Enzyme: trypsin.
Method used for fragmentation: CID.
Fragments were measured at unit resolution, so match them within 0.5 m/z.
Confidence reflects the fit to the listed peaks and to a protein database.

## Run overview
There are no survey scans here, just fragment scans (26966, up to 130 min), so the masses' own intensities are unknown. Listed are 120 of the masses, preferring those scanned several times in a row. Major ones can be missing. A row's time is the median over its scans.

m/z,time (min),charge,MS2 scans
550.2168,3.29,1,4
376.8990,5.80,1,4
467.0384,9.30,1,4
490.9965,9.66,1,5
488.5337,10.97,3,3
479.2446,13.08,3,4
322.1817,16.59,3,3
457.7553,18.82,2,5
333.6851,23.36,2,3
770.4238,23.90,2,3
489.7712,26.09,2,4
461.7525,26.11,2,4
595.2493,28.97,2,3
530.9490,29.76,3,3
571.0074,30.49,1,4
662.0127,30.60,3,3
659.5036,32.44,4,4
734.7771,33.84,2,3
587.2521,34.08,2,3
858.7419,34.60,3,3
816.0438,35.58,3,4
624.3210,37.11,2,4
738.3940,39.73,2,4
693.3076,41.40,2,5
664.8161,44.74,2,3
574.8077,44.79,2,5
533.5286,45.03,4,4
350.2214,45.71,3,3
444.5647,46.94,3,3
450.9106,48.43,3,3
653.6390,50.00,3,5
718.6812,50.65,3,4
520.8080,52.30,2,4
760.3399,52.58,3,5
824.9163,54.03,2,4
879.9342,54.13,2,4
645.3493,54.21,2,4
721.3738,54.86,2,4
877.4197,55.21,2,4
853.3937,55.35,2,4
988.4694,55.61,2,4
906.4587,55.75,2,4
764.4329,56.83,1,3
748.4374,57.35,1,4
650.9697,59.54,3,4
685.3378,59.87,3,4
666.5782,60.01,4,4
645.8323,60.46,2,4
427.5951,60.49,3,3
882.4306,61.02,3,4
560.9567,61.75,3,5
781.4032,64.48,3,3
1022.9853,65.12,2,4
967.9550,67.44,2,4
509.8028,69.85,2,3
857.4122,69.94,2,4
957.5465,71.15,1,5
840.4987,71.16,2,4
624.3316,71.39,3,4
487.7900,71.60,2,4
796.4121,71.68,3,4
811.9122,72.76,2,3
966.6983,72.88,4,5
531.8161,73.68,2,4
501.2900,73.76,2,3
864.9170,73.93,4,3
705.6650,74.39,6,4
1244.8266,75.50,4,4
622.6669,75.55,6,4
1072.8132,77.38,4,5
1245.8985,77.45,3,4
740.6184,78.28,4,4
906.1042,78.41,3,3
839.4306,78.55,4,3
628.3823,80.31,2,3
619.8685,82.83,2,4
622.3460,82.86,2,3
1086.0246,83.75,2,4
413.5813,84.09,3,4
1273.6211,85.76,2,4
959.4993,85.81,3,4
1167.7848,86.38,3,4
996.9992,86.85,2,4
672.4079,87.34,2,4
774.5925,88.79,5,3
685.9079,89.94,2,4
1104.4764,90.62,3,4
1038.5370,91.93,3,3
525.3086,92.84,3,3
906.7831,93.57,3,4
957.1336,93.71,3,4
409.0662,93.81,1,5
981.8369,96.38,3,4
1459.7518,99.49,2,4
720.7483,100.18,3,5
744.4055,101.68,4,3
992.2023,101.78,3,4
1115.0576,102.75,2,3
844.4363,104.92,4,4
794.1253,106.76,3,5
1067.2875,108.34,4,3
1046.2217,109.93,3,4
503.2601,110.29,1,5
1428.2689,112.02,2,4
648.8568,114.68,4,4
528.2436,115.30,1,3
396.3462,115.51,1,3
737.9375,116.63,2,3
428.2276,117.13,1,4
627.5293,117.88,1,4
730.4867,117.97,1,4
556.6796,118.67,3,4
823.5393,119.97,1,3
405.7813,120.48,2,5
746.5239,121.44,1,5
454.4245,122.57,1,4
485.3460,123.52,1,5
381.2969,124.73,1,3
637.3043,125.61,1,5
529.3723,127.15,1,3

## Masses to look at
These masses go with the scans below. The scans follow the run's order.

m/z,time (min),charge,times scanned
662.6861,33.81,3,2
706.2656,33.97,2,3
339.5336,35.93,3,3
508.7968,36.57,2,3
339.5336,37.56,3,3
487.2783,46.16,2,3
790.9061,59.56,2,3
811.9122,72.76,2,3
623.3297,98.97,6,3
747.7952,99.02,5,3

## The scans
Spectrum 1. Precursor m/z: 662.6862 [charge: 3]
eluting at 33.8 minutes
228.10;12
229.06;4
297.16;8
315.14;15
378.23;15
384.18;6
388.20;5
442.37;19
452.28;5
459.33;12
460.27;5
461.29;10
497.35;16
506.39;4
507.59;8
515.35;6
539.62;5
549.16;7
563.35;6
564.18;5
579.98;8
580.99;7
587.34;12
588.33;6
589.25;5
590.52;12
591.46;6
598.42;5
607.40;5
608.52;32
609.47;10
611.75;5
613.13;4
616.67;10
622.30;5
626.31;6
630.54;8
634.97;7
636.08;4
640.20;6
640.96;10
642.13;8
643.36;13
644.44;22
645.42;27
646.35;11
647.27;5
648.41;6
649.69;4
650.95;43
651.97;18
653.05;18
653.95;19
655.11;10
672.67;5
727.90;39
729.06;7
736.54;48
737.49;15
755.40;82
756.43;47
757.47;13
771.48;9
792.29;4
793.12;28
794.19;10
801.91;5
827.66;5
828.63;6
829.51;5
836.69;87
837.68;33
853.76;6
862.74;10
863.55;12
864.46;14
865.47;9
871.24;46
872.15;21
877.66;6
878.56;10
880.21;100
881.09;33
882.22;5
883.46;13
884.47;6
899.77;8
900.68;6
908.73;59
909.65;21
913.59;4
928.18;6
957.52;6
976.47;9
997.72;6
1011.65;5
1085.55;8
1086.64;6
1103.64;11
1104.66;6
Fragment ions:
ion	m/z
y3 +VNR	388.20
y4 +A	459.33
y5 +Q	587.34
y7 +PA	755.40
y7^2	378.23
y8 +K	883.46
y9 +Q	1011.65
y9^2	506.39
y10^2 +F	579.98
y11^2 +G	608.52
y13^2 +QQ	736.54
y14^2 +L	793.12
y15^2 +S	836.69
y16^2 +S	880.21
y17^2 +G	908.73
b2 +K(+42.01)G	228.10
b3 +S	315.14
b5 +SL	515.35
b6 +Q	643.36
b7 +Q	771.48
b10 +GFQ	1103.64
b11^2 +K	616.67
b3-18	297.16
b4-18	384.18
b6-17	626.31
b10-18	1085.55
y8^2 or y4-17	442.37
y4 isotope	460.27
y5 isotope	588.33
y7 isotope	756.43
y8 isotope	884.47
b10-18 isotope	1086.64
b10 isotope	1104.66
Proposed sequence: K(+42.01)GSSLQQGFQKPAQAVNR (98%)

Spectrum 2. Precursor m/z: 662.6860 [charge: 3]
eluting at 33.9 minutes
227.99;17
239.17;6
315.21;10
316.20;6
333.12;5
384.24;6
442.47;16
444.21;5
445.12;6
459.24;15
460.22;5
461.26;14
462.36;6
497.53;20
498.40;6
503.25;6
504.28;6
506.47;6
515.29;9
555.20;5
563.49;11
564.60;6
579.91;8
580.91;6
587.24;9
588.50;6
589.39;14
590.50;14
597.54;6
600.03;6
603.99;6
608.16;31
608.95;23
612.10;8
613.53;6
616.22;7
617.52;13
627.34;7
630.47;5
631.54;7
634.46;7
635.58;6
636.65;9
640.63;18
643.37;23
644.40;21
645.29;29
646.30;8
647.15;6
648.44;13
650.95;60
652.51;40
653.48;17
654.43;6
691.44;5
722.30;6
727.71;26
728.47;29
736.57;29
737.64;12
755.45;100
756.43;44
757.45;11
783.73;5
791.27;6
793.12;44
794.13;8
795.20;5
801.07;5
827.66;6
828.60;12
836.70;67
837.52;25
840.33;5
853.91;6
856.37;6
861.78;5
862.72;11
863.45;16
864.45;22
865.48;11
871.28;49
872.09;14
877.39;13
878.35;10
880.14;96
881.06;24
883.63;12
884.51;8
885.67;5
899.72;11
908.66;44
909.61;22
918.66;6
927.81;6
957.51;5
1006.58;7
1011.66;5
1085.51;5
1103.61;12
Same precursor as scan 1 and at about the same time. Recurring here: scan 1's y9^2, y10^2, y11^2, y13^2, y14^2, y15^2, y16^2 and y17^2.
Fragment ions:
ion	m/z
y4	459.24
y7 +PAQ	755.45
y8 +K	883.63
y8^2	442.47
y9 +Q	1011.66
y9^2	506.47
y10^2 +F	579.91
y11^2 +G	608.16
y13^2 +QQ	736.57
y14^2 +L	793.12
y15^2 +S	836.70
y16^2 +S	880.14
y17^2 +G	908.66
b2 +K(+42.01)G	227.99
b3 +S	315.21
b5 +SL	515.29
b6 +Q	643.37
b8 +QG	828.60
b10 +FQ	1103.61
b4-18	384.24
y5 or y16^3	587.24
y4 isotope	460.22
y7 isotope	756.43
y8 isotope	884.51
Proposed sequence: K(+42.01)GSSLQQGFQKPAQAVNR (98%)

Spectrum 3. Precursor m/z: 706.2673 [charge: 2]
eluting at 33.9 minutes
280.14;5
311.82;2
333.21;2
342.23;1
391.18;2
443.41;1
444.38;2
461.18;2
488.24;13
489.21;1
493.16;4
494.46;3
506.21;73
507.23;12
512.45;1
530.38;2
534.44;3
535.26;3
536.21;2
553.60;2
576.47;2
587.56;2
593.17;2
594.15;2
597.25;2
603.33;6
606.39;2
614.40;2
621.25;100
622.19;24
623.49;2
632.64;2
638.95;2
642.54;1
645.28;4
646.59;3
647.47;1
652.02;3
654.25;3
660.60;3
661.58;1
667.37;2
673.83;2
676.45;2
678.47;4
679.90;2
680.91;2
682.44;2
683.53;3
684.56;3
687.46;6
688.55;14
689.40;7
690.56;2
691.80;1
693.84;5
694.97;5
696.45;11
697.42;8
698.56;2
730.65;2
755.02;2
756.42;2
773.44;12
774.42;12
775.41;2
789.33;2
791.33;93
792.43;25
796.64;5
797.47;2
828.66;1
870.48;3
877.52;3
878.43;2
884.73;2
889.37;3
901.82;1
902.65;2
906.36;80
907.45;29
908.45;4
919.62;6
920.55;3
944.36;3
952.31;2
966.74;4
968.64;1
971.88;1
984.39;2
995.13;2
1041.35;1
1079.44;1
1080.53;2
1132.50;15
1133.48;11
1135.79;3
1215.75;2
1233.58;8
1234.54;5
Fragment ions:
ion	m/z
y2 +TC(+57.02)	280.14
y4 +PE	506.21
y7 +GLD	791.33
b4	493.16
b8	906.36
b10 +PE	1132.50
b11 +T	1233.58
y4-18	488.24
b8-17	889.37
y5 or b5	621.25
y7-18 or b7-18	773.44
y4-18 isotope	489.21
y4 isotope	507.23
y7 isotope	792.43
b8 isotope	907.45
b11 isotope	1234.54
Proposed sequence: TC(+57.02)AC(+57.02)QGLDPETC(+57.02) (99%)

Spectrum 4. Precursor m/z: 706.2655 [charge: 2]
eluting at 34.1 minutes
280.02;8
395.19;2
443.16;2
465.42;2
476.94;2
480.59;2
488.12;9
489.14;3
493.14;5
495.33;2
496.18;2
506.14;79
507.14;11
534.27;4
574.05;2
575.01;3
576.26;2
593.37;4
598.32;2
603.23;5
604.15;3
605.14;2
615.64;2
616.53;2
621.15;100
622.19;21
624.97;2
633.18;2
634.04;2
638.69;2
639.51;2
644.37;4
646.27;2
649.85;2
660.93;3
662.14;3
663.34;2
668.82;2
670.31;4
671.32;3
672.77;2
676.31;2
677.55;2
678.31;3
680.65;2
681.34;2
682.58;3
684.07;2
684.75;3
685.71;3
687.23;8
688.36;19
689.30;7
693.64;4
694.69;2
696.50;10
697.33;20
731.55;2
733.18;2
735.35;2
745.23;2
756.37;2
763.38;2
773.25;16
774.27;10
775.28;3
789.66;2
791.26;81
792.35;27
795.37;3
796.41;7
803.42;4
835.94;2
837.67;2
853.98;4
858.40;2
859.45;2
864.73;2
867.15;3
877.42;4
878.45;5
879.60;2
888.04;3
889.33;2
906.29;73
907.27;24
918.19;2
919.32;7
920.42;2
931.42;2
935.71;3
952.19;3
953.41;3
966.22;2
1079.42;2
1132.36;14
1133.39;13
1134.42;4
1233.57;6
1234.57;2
Same precursor as scan 3 and at about the same time. Recurring here: scan 3's b4, b8, b10, b11, y2, y4 and y7.
Fragment ions:
ion	m/z
y2 +TC(+57.02)	280.02
y4 +PE	506.14
y7 +GLD	791.26
y8 +Q	919.32
y9 +C(+57.02)	1079.42
b4	493.14
b6 +QG	678.31
b8 +LD	906.29
b10 +PE	1132.36
b11 +T	1233.57
y4-18	488.12
b8-17	889.33
y5 or b5	621.15
b7-18 or y7-18	773.25
parent-18^2	697.33
y4 isotope	507.14
y7 isotope	792.35
b8 isotope	907.27
y8 isotope	920.42
b11 isotope	1234.57
Proposed sequence: TC(+57.02)AC(+57.02)QGLDPETC(+57.02) (99%)

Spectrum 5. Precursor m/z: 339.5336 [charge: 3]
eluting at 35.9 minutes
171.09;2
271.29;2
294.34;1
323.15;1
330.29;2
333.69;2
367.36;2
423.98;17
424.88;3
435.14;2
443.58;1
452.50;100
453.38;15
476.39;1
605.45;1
Fragment ions:
ion	m/z
y4	476.39
y5 +E	605.45
y7^2 +LK	423.98
y8^2 +G	452.50
Proposed sequence: LGLKEGRPF (99%)

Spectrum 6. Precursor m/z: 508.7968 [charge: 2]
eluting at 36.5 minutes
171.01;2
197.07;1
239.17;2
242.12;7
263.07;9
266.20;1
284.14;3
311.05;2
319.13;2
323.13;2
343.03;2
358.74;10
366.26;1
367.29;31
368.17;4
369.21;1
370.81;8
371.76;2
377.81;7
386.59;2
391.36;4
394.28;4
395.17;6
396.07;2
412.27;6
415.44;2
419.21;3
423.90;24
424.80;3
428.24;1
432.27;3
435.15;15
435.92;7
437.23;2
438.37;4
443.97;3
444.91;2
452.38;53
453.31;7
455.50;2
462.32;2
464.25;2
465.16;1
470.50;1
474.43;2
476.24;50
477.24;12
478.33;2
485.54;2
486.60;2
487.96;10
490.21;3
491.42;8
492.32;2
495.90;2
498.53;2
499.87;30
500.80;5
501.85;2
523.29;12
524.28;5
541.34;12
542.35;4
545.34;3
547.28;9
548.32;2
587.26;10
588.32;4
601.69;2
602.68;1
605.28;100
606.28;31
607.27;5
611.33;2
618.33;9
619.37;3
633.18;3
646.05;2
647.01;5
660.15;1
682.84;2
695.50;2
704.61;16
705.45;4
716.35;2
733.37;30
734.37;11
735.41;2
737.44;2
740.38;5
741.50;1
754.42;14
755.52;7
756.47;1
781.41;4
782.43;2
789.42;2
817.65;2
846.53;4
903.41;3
Same neutral mass as scan 5, at another charge. The peaks in common include that scan's y4, y5, y7^2 and y8^2.
Fragment ions:
ion	m/z
y2 +PF	263.07
y3 +R	419.21
y4 +G	476.24
y5 +E	605.28
y6 +K	733.37
y6^2	367.29
y7 +L	846.53
y7^2	423.90
y8 +G	903.41
y8^2	452.38
b3 +LGL	284.14
b4 +K	412.27
b5 +E	541.34
b7 +GR	754.42
y5-18	587.26
b4-18	394.28
b4-17	395.17
b5-18	523.29
b7-17	737.44
parent-18^2	499.87
b4-17 isotope	396.07
y4 isotope	477.24
b5 isotope	542.35
y5 isotope	606.28
y6 isotope	734.37
b7 isotope	755.52
Proposed sequence: LGLKEGRPF (99%)

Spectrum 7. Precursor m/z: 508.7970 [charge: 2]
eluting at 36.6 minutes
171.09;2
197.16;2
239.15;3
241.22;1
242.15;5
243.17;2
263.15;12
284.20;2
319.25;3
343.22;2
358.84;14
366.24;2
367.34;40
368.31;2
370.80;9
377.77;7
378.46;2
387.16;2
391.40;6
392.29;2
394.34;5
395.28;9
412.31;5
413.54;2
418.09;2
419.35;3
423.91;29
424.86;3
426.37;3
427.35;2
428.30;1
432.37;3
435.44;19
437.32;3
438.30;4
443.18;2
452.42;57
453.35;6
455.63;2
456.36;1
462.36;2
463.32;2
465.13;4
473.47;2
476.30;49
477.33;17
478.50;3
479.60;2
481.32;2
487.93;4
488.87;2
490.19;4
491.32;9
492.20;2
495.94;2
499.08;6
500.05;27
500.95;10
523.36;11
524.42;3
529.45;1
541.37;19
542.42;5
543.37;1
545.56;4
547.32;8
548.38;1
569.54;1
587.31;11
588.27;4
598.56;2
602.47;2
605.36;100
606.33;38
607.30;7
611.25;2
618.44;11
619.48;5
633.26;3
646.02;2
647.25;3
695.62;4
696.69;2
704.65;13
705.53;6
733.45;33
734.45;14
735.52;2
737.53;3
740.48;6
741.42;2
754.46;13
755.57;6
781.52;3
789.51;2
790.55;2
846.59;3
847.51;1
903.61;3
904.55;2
The same precursor as scan 6 and at about the same time. Recurring here: that scan's y4, y5, y6, y6^2, y7, y7^2, y8 and y8^2.
Fragment ions:
ion	m/z
y2 +PF	263.15
y3 +R	419.35
y4 +G	476.30
y5 +E	605.36
y6 +K	733.45
y6^2	367.34
y7 +L	846.59
y7^2	423.91
y8 +G	903.61
y8^2	452.42
b2 +LG	171.09
b3 +L	284.20
b4 +K	412.31
b5 +E	541.37
b7 +GR	754.46
y5-18	587.31
b4-18	394.34
b4-17	395.28
b5-18	523.36
b7-17	737.53
parent-18^2	500.05
y4 isotope	477.33
b5 isotope	542.42
y5 isotope	606.33
y6 isotope	734.45
b7 isotope	755.57
y7 isotope	847.51
y8 isotope	904.55
Proposed sequence: LGLKEGRPF (99%)

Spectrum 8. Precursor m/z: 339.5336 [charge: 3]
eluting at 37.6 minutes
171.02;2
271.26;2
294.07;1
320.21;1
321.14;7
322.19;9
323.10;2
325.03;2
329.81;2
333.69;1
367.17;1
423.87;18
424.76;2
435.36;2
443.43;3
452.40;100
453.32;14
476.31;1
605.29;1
Fragment ions:
ion	m/z
y7^2	423.87
y8^2 +G	452.40
b5^2	271.26
y8-18^2	443.43
Proposed sequence: LGLKEGRPF (99%)

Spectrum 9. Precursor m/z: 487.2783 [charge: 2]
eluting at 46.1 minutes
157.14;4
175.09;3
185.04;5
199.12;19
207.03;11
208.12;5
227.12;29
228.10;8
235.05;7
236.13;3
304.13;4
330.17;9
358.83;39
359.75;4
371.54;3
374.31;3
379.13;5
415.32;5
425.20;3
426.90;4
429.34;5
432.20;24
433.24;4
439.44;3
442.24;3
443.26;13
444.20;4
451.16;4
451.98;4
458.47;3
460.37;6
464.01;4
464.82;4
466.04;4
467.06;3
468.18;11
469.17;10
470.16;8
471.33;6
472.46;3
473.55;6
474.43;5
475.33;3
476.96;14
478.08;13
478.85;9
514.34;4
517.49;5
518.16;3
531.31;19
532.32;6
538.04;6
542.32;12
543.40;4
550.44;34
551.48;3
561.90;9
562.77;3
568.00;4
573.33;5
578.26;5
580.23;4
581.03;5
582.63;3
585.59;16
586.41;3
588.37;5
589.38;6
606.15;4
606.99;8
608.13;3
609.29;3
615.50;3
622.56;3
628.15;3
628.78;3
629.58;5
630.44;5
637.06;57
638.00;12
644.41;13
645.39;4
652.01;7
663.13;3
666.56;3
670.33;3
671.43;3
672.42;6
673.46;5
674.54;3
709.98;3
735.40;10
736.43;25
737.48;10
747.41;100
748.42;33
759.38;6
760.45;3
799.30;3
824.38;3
Fragment ions: no assignments
Proposed sequence: unknown

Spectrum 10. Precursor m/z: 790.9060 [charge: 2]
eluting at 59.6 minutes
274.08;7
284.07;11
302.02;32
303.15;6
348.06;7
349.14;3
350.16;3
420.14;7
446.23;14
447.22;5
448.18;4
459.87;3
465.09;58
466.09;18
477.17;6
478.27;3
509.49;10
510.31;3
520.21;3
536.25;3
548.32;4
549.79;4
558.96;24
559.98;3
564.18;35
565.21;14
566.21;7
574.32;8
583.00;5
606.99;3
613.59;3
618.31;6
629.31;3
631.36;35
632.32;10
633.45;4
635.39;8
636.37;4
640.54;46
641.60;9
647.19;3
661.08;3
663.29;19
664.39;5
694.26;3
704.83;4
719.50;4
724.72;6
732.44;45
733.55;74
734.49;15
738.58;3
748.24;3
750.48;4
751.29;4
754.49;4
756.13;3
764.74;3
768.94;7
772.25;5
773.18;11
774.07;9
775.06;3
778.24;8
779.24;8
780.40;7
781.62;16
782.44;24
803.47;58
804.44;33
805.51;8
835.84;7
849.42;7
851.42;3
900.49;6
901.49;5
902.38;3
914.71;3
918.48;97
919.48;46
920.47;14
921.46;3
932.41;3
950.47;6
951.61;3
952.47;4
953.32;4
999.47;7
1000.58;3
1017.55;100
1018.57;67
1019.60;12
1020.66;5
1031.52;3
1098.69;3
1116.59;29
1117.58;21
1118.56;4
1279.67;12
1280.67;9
Fragment ions:
ion	m/z
y4	446.23
y5 +K	574.32
y6 +G	631.36
y7 +T	732.44
y8 +A	803.47
y9 +D	918.48
y10 +V	1017.55
y10^2	509.49
y11 +V	1116.59
y11^2	558.96
y12 +Y	1279.67
y12^2	640.54
y13^2 +W	733.55
b2 +DW	302.02
b3 +Y	465.09
b4 +V	564.18
b5 +V	663.29
b6 +D	778.24
b7 +A	849.42
b8 +T	950.47
y9-18	900.49
y10-18	999.47
y11-18	1098.69
b2-18	284.07
b8-18	932.41
a2	274.08
a4	536.25
a5	635.39
b3 isotope	466.09
b4 isotope	565.21
y6 isotope	632.32
b5 isotope	664.39
y8 isotope	804.44
y9 isotope	919.48
b8 isotope	951.61
y10 isotope	1018.57
y11 isotope	1117.58
y12 isotope	1280.67
Proposed sequence: DWYVVDATGKTLGR (99%)

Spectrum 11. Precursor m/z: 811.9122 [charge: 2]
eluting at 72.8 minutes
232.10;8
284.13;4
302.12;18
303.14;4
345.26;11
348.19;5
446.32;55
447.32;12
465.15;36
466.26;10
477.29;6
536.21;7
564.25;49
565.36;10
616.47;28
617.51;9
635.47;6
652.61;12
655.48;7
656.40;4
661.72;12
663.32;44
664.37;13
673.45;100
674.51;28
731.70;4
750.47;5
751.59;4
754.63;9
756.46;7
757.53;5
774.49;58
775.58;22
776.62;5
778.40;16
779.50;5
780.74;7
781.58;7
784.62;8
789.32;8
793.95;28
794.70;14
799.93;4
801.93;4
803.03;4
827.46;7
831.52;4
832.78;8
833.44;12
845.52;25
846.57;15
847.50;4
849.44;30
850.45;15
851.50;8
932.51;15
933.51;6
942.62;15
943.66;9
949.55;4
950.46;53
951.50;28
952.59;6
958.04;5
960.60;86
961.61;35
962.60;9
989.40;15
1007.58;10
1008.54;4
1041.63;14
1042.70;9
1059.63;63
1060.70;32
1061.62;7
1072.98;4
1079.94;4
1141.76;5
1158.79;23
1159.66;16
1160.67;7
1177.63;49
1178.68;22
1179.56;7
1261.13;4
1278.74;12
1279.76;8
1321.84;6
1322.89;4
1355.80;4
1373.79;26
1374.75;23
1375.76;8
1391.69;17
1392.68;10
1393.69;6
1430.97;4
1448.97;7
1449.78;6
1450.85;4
Against scan 10, this peptide measures about 42.01 Da heavier. Recurring here: that scan's b2, b3, b4, b5, b6, b7, b8 and y4. Shifted by that mass: that scan's y5 to 616.47, y6 to 673.45, y7 to 774.49, y8 to 845.52, y9 to 960.60.
Fragment ions:
ion	m/z
y2 +GR	232.10
y3 +L	345.26
y4 +T	446.32
y5 +K(+42.01)	616.47
y6 +G	673.45
y7 +T	774.49
y8 +A	845.52
y9 +D	960.60
y10 +V	1059.63
y11 +V	1158.79
y12 +Y	1321.84
y13^2 +W	754.63
b2 +DW	302.12
b3 +Y	465.15
b4 +V	564.25
b5 +V	663.32
b6 +D	778.40
b7 +A	849.44
b8 +T	950.46
b9 +G	1007.58
b10 +K(+42.01)	1177.63
b11 +T	1278.74
b12 +L	1391.69
y6-18	655.48
y7-18	756.46
y8-18	827.46
y9-18	942.62
y10-18	1041.63
b2-18	284.13
b7-18	831.52
b8-18	932.51
b9-18	989.40
b12-18	1373.79
a4	536.21
a5	635.47
a6	750.47
y4 isotope	447.32
b3 isotope	466.26
b4 isotope	565.36
y5 isotope	617.51
b5 isotope	664.37
y6 isotope	674.51
y7 isotope	775.58
b6 isotope	779.50
y8 isotope	846.57
b7 isotope	850.45
b8-18 isotope	933.51
y9-18 isotope	943.66
b8 isotope	951.50
y9 isotope	961.61
b9 isotope	1008.54
y10-18 isotope	1042.70
y10 isotope	1060.70
y11 isotope	1159.66
b10 isotope	1178.68
b11 isotope	1279.76
y12 isotope	1322.89
b12 isotope	1392.68
Proposed sequence: DWYVVDATGK(+42.01)TLGR (99%)

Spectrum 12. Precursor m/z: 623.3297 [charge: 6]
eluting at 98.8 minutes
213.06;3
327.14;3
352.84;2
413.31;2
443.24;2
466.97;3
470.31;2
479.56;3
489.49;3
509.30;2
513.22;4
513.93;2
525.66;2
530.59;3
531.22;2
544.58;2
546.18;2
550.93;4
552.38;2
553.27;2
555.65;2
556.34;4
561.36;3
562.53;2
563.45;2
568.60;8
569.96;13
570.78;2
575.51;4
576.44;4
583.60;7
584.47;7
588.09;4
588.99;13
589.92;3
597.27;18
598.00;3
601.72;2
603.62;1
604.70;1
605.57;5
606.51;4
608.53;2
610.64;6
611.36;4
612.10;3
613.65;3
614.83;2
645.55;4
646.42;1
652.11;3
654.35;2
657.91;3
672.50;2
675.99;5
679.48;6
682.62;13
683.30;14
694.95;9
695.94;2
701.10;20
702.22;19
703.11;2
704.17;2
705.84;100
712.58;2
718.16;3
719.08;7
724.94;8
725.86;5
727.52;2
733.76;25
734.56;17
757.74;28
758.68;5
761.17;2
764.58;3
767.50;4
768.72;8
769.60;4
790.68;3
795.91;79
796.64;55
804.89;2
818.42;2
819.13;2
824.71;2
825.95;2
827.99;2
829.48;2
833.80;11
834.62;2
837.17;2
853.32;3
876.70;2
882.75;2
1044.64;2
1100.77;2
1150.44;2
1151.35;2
Fragment ions:
ion	m/z
y9^2	588.99
y17^3	701.10
y19^3 +AV	757.74
y20^3 +D	795.91
y21^3 +I	833.80
b3 +LVN	327.14
y17-18^3	694.95
b13^2 or y18^3	733.76
y12^2 or b14^2	768.72
Proposed sequence: LVNPEELKQDAIDAVEQHGIVFIDEIDKIC(+57.02)KR (99%)

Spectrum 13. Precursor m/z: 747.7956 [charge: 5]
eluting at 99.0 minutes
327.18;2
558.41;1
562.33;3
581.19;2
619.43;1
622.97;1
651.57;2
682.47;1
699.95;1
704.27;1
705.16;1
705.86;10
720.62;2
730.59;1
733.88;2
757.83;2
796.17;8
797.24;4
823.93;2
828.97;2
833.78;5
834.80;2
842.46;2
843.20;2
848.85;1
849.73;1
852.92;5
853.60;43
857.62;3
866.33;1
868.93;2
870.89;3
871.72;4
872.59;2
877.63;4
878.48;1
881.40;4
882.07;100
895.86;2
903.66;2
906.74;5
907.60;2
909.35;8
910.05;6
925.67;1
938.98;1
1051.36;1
Fragment ions:
ion	m/z
y14^2	853.60
y21^3	833.78
Proposed sequence: LVNPEELKQDAIDAVEQHGIVFIDEIDKIC(+57.02)KR (90%)

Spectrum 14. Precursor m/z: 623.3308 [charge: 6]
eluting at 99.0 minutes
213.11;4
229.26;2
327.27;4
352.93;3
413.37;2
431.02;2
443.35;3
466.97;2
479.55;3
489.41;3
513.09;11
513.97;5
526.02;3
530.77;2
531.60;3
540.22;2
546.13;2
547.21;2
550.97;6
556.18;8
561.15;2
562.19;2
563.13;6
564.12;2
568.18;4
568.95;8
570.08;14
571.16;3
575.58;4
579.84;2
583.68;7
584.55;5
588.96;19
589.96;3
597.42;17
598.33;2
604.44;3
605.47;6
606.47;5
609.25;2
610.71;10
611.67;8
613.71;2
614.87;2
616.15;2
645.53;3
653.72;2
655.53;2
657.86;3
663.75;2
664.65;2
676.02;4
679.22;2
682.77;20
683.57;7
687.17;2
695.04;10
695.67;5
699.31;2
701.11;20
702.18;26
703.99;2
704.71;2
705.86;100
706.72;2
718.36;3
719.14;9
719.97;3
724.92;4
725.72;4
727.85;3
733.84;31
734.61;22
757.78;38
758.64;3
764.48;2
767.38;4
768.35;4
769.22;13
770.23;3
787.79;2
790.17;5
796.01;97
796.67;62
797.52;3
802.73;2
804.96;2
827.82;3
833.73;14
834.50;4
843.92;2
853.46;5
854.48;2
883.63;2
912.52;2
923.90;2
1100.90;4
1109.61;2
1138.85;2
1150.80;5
The same precursor as scan 12 and at about the same time. The peaks in common include that scan's b3, y9^2, y17^3, y19^3, y20^3 and y21^3.
Fragment ions:
ion	m/z
y9^2	588.96
y11^2 +FI	719.14
y17^3	701.11
y19^3 +AV	757.78
y20^3 +D	796.01
y21^3 +I	833.73
b2 +LV	213.11
b3 +N	327.27
b14^2	769.22
y17-18^3 or y17-17^3	695.04
y18^3 or b13^2	733.84
Proposed sequence: LVNPEELKQDAIDAVEQHGIVFIDEIDKIC(+57.02)KR (99%)

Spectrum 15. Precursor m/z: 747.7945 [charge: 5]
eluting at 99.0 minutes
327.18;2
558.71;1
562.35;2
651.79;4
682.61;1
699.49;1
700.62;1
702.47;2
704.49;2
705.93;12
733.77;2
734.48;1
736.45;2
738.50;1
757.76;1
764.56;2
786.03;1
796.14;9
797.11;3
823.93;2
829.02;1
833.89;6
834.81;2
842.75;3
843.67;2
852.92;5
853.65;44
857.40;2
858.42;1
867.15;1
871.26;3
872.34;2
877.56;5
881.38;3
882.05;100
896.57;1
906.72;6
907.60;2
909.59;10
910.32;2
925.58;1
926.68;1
Fragment ions:
ion	m/z
y14^2	853.65
y20^3	796.14
Proposed sequence: LVNPEELKQDAIDAVEQHGIVFIDEIDKIC(+57.02)KR (90%)

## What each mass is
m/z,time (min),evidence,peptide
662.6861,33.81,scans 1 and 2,K(+42.01)GSSLQQGFQKPAQAVNR
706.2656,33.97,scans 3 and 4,TC(+57.02)AC(+57.02)QGLDPETC(+57.02)
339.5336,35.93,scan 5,LGLKEGRPF
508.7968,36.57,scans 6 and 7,LGLKEGRPF
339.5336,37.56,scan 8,LGLKEGRPF
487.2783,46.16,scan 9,no label
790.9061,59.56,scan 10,DWYVVDATGKTLGR
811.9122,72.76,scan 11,DWYVVDATGK(+42.01)TLGR
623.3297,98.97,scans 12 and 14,LVNPEELKQDAIDAVEQHGIVFIDEIDKIC(+57.02)KR
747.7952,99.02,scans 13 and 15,LVNPEELKQDAIDAVEQHGIVFIDEIDKIC(+57.02)KR